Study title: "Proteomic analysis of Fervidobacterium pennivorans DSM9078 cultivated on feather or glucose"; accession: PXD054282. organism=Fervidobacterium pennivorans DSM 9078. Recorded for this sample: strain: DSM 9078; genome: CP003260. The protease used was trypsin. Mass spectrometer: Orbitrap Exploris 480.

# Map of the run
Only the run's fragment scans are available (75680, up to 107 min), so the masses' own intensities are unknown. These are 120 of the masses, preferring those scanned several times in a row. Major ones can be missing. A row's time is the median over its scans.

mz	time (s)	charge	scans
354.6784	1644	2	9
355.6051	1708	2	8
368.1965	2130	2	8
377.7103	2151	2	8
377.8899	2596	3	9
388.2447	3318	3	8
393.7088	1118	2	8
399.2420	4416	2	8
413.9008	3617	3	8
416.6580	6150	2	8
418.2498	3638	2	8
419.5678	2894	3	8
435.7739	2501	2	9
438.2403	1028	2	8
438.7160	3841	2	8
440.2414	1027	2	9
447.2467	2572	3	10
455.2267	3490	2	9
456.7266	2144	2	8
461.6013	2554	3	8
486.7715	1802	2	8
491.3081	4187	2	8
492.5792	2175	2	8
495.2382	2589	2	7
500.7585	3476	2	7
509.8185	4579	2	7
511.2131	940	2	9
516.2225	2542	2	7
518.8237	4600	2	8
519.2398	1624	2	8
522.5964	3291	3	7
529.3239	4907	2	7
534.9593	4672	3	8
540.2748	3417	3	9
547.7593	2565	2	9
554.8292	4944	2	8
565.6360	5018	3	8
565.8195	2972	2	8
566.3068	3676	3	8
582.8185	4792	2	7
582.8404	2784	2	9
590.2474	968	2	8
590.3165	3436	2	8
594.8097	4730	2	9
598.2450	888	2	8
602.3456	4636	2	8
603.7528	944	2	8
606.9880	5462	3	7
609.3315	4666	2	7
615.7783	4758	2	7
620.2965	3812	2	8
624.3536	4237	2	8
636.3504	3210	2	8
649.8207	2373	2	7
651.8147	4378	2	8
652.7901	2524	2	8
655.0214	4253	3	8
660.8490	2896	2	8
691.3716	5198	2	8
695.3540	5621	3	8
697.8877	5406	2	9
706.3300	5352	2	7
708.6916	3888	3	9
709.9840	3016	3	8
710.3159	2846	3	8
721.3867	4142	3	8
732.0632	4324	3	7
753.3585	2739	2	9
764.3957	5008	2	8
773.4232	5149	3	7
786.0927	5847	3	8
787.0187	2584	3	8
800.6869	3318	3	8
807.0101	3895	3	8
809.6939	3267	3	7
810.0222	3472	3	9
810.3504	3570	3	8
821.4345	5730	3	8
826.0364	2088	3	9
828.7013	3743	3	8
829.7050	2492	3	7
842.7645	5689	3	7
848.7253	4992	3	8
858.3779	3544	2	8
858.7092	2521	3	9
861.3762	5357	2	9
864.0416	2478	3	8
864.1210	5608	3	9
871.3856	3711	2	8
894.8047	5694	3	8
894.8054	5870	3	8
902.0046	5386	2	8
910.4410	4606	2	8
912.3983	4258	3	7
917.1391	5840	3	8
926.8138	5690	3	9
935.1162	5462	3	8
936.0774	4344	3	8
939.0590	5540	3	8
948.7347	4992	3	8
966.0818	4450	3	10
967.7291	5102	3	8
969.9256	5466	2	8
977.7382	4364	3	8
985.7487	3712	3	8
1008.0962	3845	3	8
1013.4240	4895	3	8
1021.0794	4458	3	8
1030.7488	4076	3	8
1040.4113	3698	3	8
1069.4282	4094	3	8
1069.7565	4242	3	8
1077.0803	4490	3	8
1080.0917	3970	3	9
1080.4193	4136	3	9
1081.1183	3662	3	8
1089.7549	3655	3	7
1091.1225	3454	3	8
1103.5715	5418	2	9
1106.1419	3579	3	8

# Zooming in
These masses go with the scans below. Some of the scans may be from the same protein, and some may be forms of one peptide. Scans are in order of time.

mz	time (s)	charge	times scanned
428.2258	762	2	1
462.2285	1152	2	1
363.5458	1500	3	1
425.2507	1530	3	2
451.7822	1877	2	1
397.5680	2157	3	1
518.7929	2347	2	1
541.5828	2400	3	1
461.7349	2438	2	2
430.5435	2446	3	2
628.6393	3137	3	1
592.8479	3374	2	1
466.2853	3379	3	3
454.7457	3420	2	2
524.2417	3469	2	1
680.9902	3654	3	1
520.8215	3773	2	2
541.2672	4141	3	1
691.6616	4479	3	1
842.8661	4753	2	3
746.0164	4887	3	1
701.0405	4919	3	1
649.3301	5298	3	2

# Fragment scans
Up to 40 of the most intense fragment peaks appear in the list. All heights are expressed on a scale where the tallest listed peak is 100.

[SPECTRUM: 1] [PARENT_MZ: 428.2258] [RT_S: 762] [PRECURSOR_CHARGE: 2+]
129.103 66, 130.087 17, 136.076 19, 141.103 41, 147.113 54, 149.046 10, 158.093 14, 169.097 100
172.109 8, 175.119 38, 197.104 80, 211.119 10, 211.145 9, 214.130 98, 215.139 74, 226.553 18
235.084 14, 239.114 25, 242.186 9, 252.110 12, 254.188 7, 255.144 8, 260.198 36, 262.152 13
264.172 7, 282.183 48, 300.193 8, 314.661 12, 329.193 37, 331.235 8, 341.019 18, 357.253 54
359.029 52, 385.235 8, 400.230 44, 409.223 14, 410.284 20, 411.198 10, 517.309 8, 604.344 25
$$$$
Assigned peaks: y1 at 175.119 | y6 at 604.344 | b2-17 at 235.084 | y1-17 at 158.093 | b2 at 252.110 | y5 at 517.309
Suggested sequence: NHSAIGTR - 0.65

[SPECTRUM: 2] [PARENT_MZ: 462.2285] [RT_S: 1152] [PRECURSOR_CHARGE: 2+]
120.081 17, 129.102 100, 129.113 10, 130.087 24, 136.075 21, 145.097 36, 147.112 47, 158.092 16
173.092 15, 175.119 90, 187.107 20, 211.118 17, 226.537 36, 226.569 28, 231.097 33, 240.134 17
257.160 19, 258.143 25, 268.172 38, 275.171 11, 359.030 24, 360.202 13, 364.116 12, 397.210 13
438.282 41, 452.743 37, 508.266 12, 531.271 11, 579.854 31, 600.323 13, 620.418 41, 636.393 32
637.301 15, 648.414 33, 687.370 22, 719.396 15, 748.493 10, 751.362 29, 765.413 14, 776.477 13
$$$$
Assigned peaks: y1-18 at 129.102 | y1 at 147.112 | a2 at 145.097 | y6 at 751.362 | y2-17 at 258.143 | y1-17 at 130.087 | y6-64 at 687.370 | y2-18 at 257.160 | b2 at 173.092 | y2 at 275.171
Suggested sequence: ATSEM[Oxidation]LQK - 0.90

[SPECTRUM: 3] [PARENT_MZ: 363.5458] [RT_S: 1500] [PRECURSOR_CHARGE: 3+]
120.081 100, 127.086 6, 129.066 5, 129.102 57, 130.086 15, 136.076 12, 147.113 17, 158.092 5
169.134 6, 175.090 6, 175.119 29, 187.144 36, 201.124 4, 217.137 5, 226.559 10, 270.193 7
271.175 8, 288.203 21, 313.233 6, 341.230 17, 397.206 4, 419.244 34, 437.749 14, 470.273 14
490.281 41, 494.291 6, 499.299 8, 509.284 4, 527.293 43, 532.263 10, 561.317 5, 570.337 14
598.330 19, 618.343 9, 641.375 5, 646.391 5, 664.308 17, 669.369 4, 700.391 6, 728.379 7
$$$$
Assigned peaks: immonium F at 120.081 | y1-18 at 129.102 | a2 at 187.144 | y1 at 147.113 | y1-17 at 130.086 | y7(2+) at 437.749 | int NNRF at 532.263 | b6-18 at 728.379 | y8(2+) at 494.291 | y5 at 646.391
Suggested sequence: TLNNRFPVK - 0.99

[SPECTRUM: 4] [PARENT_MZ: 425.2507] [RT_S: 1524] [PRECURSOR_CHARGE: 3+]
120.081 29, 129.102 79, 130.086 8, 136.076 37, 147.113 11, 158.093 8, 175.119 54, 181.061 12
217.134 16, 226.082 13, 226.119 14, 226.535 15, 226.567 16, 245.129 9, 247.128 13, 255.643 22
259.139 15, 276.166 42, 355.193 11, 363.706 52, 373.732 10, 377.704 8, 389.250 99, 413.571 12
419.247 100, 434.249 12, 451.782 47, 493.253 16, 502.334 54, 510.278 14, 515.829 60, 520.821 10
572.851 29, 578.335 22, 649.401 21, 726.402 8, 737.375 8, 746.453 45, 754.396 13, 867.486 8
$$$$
Assigned peaks: parent-18(3+) at 419.247 | y3 at 389.250 | y8(2+) at 515.829 | y1 at 175.119 | y4 at 502.334 | y7(2+) at 451.782 | y6 at 746.453 | y2 at 276.166 | y9(2+) at 572.851 | immonium F at 120.081 | b4-18(2+) at 255.643 | y5 at 649.401 | int PF-28 at 217.134 | y2-17 at 259.139 | b4-18 at 510.278 | b2-18 at 226.082 | b6-18 at 754.396 | b7-18(2+) at 434.249 | y6(2+) at 373.732 | int PF at 245.129 | b6-18(2+) at 377.704 | b7-18 at 867.486 | y1-17 at 158.093
Suggested sequence: ENKRPFLITR - 0.99

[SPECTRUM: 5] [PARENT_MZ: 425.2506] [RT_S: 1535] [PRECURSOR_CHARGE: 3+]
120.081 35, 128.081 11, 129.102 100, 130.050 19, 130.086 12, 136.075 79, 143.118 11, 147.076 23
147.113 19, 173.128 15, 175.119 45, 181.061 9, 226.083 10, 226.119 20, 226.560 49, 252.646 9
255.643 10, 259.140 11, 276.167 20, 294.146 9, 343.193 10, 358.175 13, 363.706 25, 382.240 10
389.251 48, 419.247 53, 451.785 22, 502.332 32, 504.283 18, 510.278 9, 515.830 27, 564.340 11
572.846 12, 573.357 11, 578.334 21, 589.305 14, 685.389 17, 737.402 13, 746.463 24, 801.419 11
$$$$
The same precursor as scan 4 and at about the same time. Shared peaks include scan 4's y1, y2, y3, y4, y6, y7(2+), y8(2+) and y9(2+).
Assigned peaks: parent-18(3+) at 419.247 | y3 at 389.251 | y1 at 175.119 | immonium F at 120.081 | y4 at 502.332 | y8(2+) at 515.830 | y6 at 746.463 | y7(2+) at 451.785 | y2 at 276.167 | y9(2+) at 572.846 | y9-17(2+) at 564.340 | y2-17 at 259.140 | b2-18 at 226.083 | b4-18(2+) at 255.643 | b4-18 at 510.278
Suggested sequence: ENKRPFLITR - 0.99

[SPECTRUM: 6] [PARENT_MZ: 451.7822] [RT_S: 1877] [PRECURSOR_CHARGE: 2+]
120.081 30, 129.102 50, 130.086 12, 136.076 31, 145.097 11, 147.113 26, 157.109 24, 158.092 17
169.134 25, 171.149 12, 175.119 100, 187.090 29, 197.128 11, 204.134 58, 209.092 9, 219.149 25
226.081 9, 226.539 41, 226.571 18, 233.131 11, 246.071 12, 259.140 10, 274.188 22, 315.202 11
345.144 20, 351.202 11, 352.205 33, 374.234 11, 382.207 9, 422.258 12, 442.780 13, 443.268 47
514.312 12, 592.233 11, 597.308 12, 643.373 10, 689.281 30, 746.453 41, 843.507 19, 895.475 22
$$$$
Assigned peaks: y1 at 175.119 | parent-17(2+) at 443.268 | y6 at 746.453 | immonium F at 120.081 | y1-18 at 157.109 | y1-17 at 158.092 | parent-18(2+) at 442.780 | b4 at 514.312 | y2-17 at 259.140
Suggested sequence: RPFLITR - 0.90

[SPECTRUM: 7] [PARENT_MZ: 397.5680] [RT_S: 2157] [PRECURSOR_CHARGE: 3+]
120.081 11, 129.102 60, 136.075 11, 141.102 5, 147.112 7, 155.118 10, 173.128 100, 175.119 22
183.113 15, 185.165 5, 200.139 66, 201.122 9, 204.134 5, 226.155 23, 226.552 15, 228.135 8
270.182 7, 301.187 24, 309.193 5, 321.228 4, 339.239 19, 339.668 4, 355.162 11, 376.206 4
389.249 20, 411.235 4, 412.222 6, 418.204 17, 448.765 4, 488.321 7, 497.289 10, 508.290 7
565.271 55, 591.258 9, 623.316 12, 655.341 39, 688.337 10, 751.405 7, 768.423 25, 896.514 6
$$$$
Assigned peaks: a2 at 200.139 | y1 at 175.119 | y5 at 623.316 | immonium Y at 136.075 | b2 at 228.135 | y6 at 751.405 | y4 at 508.290 | b3-18 at 309.193 | y6(2+) at 376.206
Suggested sequence: QVVIKDGYLR - 0.99

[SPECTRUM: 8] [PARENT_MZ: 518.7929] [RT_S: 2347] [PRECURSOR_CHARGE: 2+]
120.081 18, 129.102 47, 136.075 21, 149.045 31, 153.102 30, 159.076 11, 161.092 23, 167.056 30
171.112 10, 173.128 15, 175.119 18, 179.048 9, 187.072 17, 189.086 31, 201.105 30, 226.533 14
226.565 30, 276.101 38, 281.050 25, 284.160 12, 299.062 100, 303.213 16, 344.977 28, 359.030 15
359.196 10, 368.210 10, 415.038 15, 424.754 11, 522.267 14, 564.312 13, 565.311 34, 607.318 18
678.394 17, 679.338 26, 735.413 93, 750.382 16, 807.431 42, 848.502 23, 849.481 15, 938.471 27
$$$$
Assigned peaks: y6 at 735.413 | y1-18 at 129.102 | y4 at 565.311 | b2 at 189.086 | a2 at 161.092 | y7 at 848.502 | immonium F at 120.081 | y5 at 678.394 | y2 at 303.213 | b3-18 at 284.160 | y7(2+) at 424.754 | y6(2+) at 368.210 | b4 at 359.196
Suggested sequence: TSIGIFDRK - 0.99

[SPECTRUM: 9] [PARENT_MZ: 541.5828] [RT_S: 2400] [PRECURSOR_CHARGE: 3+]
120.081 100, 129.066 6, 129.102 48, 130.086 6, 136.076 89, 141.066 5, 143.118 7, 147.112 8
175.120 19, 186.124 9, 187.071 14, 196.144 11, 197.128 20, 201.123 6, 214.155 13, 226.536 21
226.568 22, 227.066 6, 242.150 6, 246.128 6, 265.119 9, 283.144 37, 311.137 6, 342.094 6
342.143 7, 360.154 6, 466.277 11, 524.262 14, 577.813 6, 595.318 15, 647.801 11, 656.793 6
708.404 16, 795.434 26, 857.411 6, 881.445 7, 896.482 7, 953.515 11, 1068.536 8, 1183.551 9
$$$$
Assigned peaks: immonium F at 120.081 | immonium Y at 136.076 | a2 at 283.144 | y6 at 795.434 | y1 at 175.120 | y5 at 708.404 | y4 at 595.318 | y3 at 466.277 | y11-18(2+) at 647.801 | y8 at 953.515 | y10 at 1183.551 | y9 at 1068.536 | y7 at 896.482 | int SL at 201.123 | y11(2+) at 656.793 | b2 at 311.137
Suggested sequence: FYEDDGTSLEYKR - 0.99

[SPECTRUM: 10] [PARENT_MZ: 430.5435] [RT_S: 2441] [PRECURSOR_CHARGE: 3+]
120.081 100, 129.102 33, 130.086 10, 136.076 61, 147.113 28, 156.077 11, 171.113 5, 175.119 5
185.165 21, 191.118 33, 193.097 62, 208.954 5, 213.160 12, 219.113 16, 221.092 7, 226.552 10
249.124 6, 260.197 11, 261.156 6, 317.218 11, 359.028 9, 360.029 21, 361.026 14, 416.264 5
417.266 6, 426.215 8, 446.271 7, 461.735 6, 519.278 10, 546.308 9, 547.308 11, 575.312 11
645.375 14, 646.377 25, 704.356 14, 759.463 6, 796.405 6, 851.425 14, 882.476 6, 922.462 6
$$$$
Assigned peaks: immonium F at 120.081 | a2 at 193.097 | immonium Y at 136.076 | int FA-28 at 191.118 | y1-18 at 129.102 | y1 at 147.113 | int FA at 219.113 | y7 at 851.425 | y6 at 704.356 | y5 at 575.312 | y1-17 at 130.086 | y7(2+) at 426.215 | y4 at 446.271 | b2 at 221.092 | y8(2+) at 461.735 | y8 at 922.462 | y2 at 261.156
Suggested sequence: GYFAFEEGKNK - 0.99

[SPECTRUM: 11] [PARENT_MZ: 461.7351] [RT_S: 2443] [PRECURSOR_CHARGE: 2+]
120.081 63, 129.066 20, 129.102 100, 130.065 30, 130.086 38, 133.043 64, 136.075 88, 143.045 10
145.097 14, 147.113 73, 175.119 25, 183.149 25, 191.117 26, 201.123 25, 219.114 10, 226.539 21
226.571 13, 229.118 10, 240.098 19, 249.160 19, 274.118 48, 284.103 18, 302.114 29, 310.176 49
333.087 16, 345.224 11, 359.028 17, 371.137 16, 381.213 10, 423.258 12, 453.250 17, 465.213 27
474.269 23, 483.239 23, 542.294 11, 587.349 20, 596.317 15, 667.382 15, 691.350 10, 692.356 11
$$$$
Assigned peaks: no ion series assigned
Suggested sequence: unassigned

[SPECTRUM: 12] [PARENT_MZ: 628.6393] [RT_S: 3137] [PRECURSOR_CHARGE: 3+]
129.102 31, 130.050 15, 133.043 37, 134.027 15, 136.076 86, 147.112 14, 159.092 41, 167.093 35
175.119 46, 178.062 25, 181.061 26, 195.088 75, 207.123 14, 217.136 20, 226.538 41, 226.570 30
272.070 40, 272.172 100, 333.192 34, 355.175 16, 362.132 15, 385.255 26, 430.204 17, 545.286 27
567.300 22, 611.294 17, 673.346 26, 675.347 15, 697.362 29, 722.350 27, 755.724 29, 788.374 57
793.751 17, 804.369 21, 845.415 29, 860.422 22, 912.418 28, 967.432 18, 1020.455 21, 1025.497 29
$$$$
Assigned peaks: b2 at 195.088 | immonium W at 159.092 | a2 at 167.093 | y2 at 333.192 | y1-18 at 129.102 | y8 at 1025.497 | y14(2+) at 845.415 | y7 at 912.418 | b7 at 722.350 | y4 at 567.300 | b8(2+) at 430.204 | y1 at 147.112
Suggested sequence: GHGEDILHLDETPHWK - 0.90

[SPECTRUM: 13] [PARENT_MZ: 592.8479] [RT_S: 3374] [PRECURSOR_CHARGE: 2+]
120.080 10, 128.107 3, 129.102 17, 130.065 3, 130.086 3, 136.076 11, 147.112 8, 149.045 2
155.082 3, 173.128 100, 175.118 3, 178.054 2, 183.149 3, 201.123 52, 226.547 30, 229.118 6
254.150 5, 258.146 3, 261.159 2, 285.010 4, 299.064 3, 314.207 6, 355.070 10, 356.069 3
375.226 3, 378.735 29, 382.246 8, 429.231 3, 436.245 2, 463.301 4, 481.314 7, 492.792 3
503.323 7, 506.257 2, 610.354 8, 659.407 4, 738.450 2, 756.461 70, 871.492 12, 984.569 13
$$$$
Assigned peaks: a2 at 173.128 | y7 at 756.461 | b2 at 201.123 | y7(2+) at 378.735 | y1-18 at 129.102 | y9 at 984.569 | y8 at 871.492 | y1 at 147.112 | int PGVKVE at 610.354 | int PGVK at 382.246 | int PGVKV at 481.314 | y4 at 503.323 | int LD at 229.118 | b3 at 314.207 | int PGV at 254.150 | y6 at 659.407 | y1-17 at 130.086 | y3 at 375.226 | int PG at 155.082 | b4 at 429.231 | y2-18 at 258.146 | y9(2+) at 492.792 | y7-18 at 738.450 | y8(2+) at 436.245
Suggested sequence: SILDPGVKVEK - 0.99

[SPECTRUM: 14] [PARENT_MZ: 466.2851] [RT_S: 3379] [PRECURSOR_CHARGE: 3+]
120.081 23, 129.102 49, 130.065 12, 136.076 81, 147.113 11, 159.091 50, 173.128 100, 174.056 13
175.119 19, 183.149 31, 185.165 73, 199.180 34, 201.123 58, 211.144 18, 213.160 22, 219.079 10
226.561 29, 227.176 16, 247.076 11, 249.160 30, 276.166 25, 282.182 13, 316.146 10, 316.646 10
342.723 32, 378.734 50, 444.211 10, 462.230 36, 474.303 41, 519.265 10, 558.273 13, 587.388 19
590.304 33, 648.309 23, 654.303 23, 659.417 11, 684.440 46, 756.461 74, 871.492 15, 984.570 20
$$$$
Relative to scan 13, the neutral mass is about 212.15 Da heavier. Shared peaks include scan 13's y1, y7, y7(2+), y8 and y9.
Assigned peaks: y7 at 756.461 | a2 at 185.165 | y7(2+) at 378.734 | y1-18 at 129.102 | b2 at 213.160 | y9 at 984.570 | y8 at 871.492 | b3-18 at 282.182 | y1 at 147.113
Suggested sequence: IVSILDPGVKVEK - 0.99

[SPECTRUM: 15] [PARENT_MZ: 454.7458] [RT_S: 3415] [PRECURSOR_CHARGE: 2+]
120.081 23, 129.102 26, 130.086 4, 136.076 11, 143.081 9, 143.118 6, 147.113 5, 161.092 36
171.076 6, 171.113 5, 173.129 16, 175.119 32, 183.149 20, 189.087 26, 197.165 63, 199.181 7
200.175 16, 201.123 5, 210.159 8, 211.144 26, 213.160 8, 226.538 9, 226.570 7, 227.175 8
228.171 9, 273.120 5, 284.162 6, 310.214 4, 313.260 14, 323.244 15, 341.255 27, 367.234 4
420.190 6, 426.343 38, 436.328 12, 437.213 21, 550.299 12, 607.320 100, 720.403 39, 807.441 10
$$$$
Against scan 8, this peptide measures about 128.09 Da lighter. Shared peaks include that scan's b2. Shifted by that mass: that scan's y2 to 175.119 (y1 here), y4 to 437.213 (y3 here), y5 to 550.299 (y4 here), y6 to 607.320 (y5 here), y7 to 720.403 (y6 here).
Assigned peaks: y5 at 607.320 | y6 at 720.403 | a2 at 161.092 | y1 at 175.119 | b2 at 189.087 | immonium F at 120.081 | y3 at 437.213 | int SI-28 at 173.129 | y4 at 550.299 | y7 at 807.441 | int IG-28 at 143.118 | y3-17 at 420.190 | b3-18 at 284.162 | b2-18 at 171.076 | int SI at 201.123 | int IG at 171.113 | y2-17 at 273.120
Suggested sequence: TSIGIFDR - 0.99

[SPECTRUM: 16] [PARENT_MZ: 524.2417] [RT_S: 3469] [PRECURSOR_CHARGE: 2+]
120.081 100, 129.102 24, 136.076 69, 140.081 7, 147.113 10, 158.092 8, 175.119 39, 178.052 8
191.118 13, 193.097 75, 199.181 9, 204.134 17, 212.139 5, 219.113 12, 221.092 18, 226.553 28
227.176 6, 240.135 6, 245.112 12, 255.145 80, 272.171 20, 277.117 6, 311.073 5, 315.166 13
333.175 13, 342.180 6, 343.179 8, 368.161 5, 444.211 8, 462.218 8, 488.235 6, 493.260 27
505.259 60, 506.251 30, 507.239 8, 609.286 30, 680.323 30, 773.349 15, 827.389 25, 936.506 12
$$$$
Compared with scan 10, this peptide measures about 242.14 Da lighter. Shared peaks include scan 10's b2 and y1. Shifted by that mass: scan 10's y4 to 204.134 (y2 here), y5 to 333.175 (y3 here), y6 to 462.218 (y4 here), y7 to 609.286 (y5 here), y8 to 680.323 (y6 here).
Assigned peaks: immonium F at 120.081 | a2 at 193.097 | immonium Y at 136.076 | y5 at 609.286 | y6 at 680.323 | y7 at 827.389 | y1-18 at 129.102 | b2 at 221.092 | y2 at 204.134 | y3 at 333.175 | y3-18 at 315.166 | int FA-28 at 191.118 | int FA at 219.113 | y1 at 147.113 | y4 at 462.218 | y4-18 at 444.211 | int FE at 277.117 | b3 at 368.161
Suggested sequence: GYFAFEEGK - 0.99

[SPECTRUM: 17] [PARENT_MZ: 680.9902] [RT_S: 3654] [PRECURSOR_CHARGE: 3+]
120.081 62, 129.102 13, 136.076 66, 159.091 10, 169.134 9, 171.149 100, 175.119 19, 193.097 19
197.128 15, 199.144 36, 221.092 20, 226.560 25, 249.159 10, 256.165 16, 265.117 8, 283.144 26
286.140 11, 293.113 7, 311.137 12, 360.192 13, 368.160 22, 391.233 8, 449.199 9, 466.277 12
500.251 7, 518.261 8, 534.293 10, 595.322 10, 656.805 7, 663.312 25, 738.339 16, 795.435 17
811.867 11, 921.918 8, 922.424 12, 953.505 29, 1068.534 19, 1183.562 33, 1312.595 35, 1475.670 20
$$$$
Relative to scan 9, the neutral mass is about 418.22 Da heavier. Shared peaks include that scan's y1, y3, y4, y6, y8, y9, y10 and y11(2+).
Assigned peaks: a2 at 171.149 | immonium Y at 136.076 | immonium F at 120.081 | b2 at 199.144 | y11 at 1312.595 | y10 at 1183.562 | y8 at 953.505 | int YF-28 at 283.144 | int GYF at 368.160 | int GY at 221.092 | y12 at 1475.670 | y1 at 175.119 | y9 at 1068.534 | int GY-28 at 193.097 | y6 at 795.435 | b3 at 256.165 | y12(2+) at 738.339 | y15(2+) isotope at 922.424 | y3 at 466.277 | int YF at 311.137 | y13(2+) at 811.867 | y4 at 595.322 | int LEYK at 534.293 | y15(2+) at 921.918 | int YE-28 at 265.117 | int YE at 293.113 | y11(2+) at 656.805
Suggested sequence: VVGYFYEDDGTSLEYKR - 0.99

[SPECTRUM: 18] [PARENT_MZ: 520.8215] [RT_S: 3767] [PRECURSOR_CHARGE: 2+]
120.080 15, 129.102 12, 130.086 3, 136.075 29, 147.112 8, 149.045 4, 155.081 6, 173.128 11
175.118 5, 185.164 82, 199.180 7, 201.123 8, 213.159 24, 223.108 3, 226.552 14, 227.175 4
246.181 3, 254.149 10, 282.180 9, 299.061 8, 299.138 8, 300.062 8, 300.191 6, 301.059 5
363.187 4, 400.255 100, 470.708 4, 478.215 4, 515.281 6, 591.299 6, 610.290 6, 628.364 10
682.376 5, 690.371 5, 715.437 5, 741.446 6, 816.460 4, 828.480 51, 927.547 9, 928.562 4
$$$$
Relative to scan 14, the neutral mass is about 356.21 Da lighter. Shared peaks include scan 14's b2 and y1. Shifted by that mass: scan 14's y7 to 400.255 (y4 here), y8 to 515.281 (y5 here), y9 to 628.364 (y6 here).
Assigned peaks: y4 at 400.255 | a2 at 185.164 | y8 at 828.480 | b2 at 213.159 | y1-18 at 129.102 | int SI-28 at 173.128 | int PGV at 254.149 | y6 at 628.364 | y9 at 927.547 | b3-18 at 282.180 | y1 at 147.112 | int SI at 201.123 | int IL-28 at 199.180 | b3 at 300.191 | int PG at 155.081 | y5 at 515.281 | y7 at 741.446 | int IL at 227.175 | y1-17 at 130.086 | y2 at 246.181
Suggested sequence: IVSILDPGVK - 0.99

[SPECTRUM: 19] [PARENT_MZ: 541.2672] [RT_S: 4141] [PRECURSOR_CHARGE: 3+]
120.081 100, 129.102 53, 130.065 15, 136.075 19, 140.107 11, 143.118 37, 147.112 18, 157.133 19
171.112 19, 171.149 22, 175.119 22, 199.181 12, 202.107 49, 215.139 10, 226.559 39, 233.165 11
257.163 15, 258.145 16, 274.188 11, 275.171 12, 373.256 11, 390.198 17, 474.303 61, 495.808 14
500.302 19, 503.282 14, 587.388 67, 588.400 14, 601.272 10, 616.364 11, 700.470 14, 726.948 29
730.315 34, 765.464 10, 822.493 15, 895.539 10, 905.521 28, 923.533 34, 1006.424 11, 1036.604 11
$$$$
Assigned peaks: immonium F at 120.081 | y1-18 at 129.102 | b5 at 730.315 | y1 at 147.112 | y3 at 390.198 | y2-17 at 258.145 | y2-18 at 257.163 | y4 at 503.282 | y2 at 275.171 | y5 at 616.364 | b7 at 1006.424 | b4 at 601.272
Suggested sequence: EREWEFEIIDQK - 0.99
Probably co-isolated: AVLRPVEGTILTVVR (3+), giving b2 at 171.112 | y1 at 175.119 | y2 at 274.188 | y3 at 373.256 | y4 at 474.303 | y5 at 587.388 | y6 at 700.470 | b7 at 765.464 | b9 at 923.533

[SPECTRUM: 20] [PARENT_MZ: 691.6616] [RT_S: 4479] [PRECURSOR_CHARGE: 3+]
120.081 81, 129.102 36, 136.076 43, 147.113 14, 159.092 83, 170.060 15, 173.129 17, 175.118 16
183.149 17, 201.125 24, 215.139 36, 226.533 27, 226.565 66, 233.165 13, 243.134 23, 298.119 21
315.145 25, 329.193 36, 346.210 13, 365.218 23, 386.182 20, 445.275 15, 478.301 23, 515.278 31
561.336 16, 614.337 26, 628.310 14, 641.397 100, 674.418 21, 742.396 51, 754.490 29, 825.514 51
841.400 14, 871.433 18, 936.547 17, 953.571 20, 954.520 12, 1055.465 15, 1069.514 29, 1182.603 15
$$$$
Assigned peaks: immonium W at 159.092 | immonium F at 120.081 | y7 at 742.396 | immonium Y at 136.076 | y3 at 329.193 | y5 at 614.337 | y8 at 871.433 | y1 at 175.118 | b9 at 1055.465 | a2 at 233.165
Suggested sequence: FLKDYSGEDFEGAVWPGR - 0.90

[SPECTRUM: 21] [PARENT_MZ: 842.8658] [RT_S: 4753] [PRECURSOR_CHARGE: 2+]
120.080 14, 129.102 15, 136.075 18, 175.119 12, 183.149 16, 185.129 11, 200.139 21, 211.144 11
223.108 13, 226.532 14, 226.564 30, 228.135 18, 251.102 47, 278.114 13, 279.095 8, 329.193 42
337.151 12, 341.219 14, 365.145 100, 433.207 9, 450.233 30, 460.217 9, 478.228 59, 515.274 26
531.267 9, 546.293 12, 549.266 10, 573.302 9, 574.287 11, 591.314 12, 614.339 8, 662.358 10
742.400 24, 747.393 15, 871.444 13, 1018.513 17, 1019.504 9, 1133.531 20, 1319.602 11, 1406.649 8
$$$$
Against scan 20, the neutral mass is about 388.25 Da lighter. Shared peaks include scan 20's y1, y3, y5, y7 and y8.
Assigned peaks: a2 at 251.102 | y3 at 329.193 | y4 at 515.274 | y7 at 742.400 | y10 at 1133.531 | immonium Y at 136.075 | int GAV at 228.135 | y9 at 1018.513 | immonium F at 120.080 | y8 at 871.444 | y1 at 175.119 | y12 at 1319.602 | y5 at 614.339 | y13 at 1406.649 | b2 at 279.095
Suggested sequence: DYSGEDFEGAVWPGR - 0.99

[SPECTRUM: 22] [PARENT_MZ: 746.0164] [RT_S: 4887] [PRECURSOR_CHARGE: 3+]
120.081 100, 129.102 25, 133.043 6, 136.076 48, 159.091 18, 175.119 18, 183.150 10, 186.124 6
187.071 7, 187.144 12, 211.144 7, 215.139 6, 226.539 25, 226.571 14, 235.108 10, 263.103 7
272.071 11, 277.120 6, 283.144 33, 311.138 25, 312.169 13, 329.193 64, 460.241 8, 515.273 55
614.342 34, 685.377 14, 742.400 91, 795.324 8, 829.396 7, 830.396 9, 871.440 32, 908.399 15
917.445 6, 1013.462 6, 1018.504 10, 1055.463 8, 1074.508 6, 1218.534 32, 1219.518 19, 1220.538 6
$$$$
Compared with scan 20, this peptide measures about 163.06 Da heavier. Shared peaks include that scan's y1, y3, y5, y7 and y8. Moved by the same mass: that scan's b9 to 1218.534 (b10 here).
Assigned peaks: immonium F at 120.081 | y7 at 742.400 | y3 at 329.193 | y4 at 515.273 | immonium Y at 136.076 | y5 at 614.342 | a2 at 283.144 | b10 at 1218.534 | y8 at 871.440 | b2 at 311.138 | immonium W at 159.091 | y1 at 175.119 | y6 at 685.377 | y3-17 at 312.169 | int DF-28 at 235.108 | y9 at 1018.504 | b6 at 830.396 | int DF at 263.103 | int GE at 187.071 | int FE at 277.120 | b7 at 917.445
Suggested sequence: YFLKDYSGEDFEGAVWPGR - 0.99

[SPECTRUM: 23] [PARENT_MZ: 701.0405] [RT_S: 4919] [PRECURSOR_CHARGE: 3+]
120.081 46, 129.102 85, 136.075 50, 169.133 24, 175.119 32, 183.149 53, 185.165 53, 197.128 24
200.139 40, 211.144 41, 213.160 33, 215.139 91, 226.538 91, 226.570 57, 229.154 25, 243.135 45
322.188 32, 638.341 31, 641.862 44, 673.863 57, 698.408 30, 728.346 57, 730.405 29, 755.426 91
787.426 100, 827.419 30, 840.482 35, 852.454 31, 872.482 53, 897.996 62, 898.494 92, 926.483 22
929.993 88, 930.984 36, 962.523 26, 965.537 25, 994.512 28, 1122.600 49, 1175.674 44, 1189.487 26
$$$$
Assigned peaks: y15(2+) at 787.426 | y18-64(2+) isotope at 898.494 | y15-64(2+) at 755.426 | a2 at 215.139 | y18(2+) at 929.993 | y18-64(2+) at 897.996 | y13(2+) at 673.863 | y17(2+) at 872.482 | b2 at 243.135 | y13-64(2+) at 641.862 | y17-64(2+) at 840.482 | y1 at 175.119 | y12(2+) at 638.341 | y14-64(2+) at 698.408 | y14(2+) at 730.405 | y19(2+) at 994.512
Suggested sequence: LEDGINLAGM[Oxidation]LGTIGEIGRR - 0.90

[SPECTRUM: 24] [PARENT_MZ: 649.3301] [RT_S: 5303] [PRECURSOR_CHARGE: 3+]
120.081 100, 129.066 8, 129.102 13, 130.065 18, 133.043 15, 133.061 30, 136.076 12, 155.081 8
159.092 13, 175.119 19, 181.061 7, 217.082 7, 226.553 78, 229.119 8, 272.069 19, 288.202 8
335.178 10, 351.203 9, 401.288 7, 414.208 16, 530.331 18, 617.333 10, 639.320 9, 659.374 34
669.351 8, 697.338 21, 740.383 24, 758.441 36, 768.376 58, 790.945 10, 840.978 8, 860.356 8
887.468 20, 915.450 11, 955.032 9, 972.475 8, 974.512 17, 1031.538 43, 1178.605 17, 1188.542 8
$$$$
Assigned peaks: immonium F at 120.081 | b6 at 768.376 | y9 at 1031.538 | y6 at 758.441 | y5 at 659.374 | a6 at 740.383 | b5 at 697.338 | y7 at 887.468 | y1 at 175.119 | y4 at 530.331 | y8 at 974.512 | y10 at 1178.605 | b3 at 414.208 | immonium W at 159.092 | b7 at 915.450 | int EV at 229.119 | b10 at 1188.542 | y2 at 288.202 | b8 at 972.475 | a5 at 669.351 | int SE at 217.082 | y3 at 401.288
Suggested sequence: RQEPWAFGSEVEEILR - 0.99

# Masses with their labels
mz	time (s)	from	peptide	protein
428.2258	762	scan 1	NHSAIGTR (uncertain)	Family 31 glycosyl hydrolase, alpha-glucosidase (H9UED9), if the peptide is right
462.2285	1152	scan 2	ATSEM[Oxidation]LQK	Family 31 glycosyl hydrolase, alpha-glucosidase (H9UED9)
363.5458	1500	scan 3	TLNNRFPVK	Family 31 glycosyl hydrolase, alpha-glucosidase (H9UED9)
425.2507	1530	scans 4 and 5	ENKRPFLITR	Family 31 glycosyl hydrolase, alpha-glucosidase (H9UED9)
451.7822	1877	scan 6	RPFLITR	Family 31 glycosyl hydrolase, alpha-glucosidase (H9UED9)
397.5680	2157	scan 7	QVVIKDGYLR	Family 31 glycosyl hydrolase, alpha-glucosidase (H9UED9)
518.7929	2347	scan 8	TSIGIFDRK	Family 31 glycosyl hydrolase, alpha-glucosidase (H9UED9)
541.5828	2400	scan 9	FYEDDGTSLEYKR	Family 31 glycosyl hydrolase, alpha-glucosidase (H9UED9)
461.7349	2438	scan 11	unassigned	-
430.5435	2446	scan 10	GYFAFEEGKNK	Family 31 glycosyl hydrolase, alpha-glucosidase (H9UED9)
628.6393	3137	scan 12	GHGEDILHLDETPHWK	Family 31 glycosyl hydrolase, alpha-glucosidase (H9UED9)
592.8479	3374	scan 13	SILDPGVKVEK	Family 31 glycosyl hydrolase, alpha-glucosidase (H9UED9)
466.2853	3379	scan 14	IVSILDPGVKVEK	Family 31 glycosyl hydrolase, alpha-glucosidase (H9UED9)
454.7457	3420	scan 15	TSIGIFDR	Family 31 glycosyl hydrolase, alpha-glucosidase (H9UED9)
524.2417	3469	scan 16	GYFAFEEGK	Family 31 glycosyl hydrolase, alpha-glucosidase (H9UED9)
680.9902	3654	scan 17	VVGYFYEDDGTSLEYKR	Family 31 glycosyl hydrolase, alpha-glucosidase (H9UED9)
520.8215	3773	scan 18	IVSILDPGVK	Family 31 glycosyl hydrolase, alpha-glucosidase (H9UED9)
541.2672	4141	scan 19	EREWEFEIIDQK	Family 31 glycosyl hydrolase, alpha-glucosidase (H9UED9)
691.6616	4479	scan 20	FLKDYSGEDFEGAVWPGR	Family 31 glycosyl hydrolase, alpha-glucosidase (H9UED9)
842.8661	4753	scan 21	DYSGEDFEGAVWPGR	Family 31 glycosyl hydrolase, alpha-glucosidase (H9UED9)
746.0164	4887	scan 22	YFLKDYSGEDFEGAVWPGR	Family 31 glycosyl hydrolase, alpha-glucosidase (H9UED9)
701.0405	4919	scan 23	LEDGINLAGM[Oxidation]LGTIGEIGRR	Family 31 glycosyl hydrolase, alpha-glucosidase (H9UED9)
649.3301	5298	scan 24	RQEPWAFGSEVEEILR	Family 31 glycosyl hydrolase, alpha-glucosidase (H9UED9)

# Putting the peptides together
- Scans 2, 3, 4, 5, 6, 7, 8, 9, 10, 12, 13, 14, 15, 16, 17, 18, 19, 20, 21, 22, 23 and 24: 21 peptides of Family 31 glycosyl hydrolase, alpha-glucosidase (Ferpe_1831, H9UED9). These scans cover residues 249-291, 349-384, 396-413, 494-509, 582-590, 646-662, 669-678 and 681-701 of its 722 residues. Scan 1 may belong here too.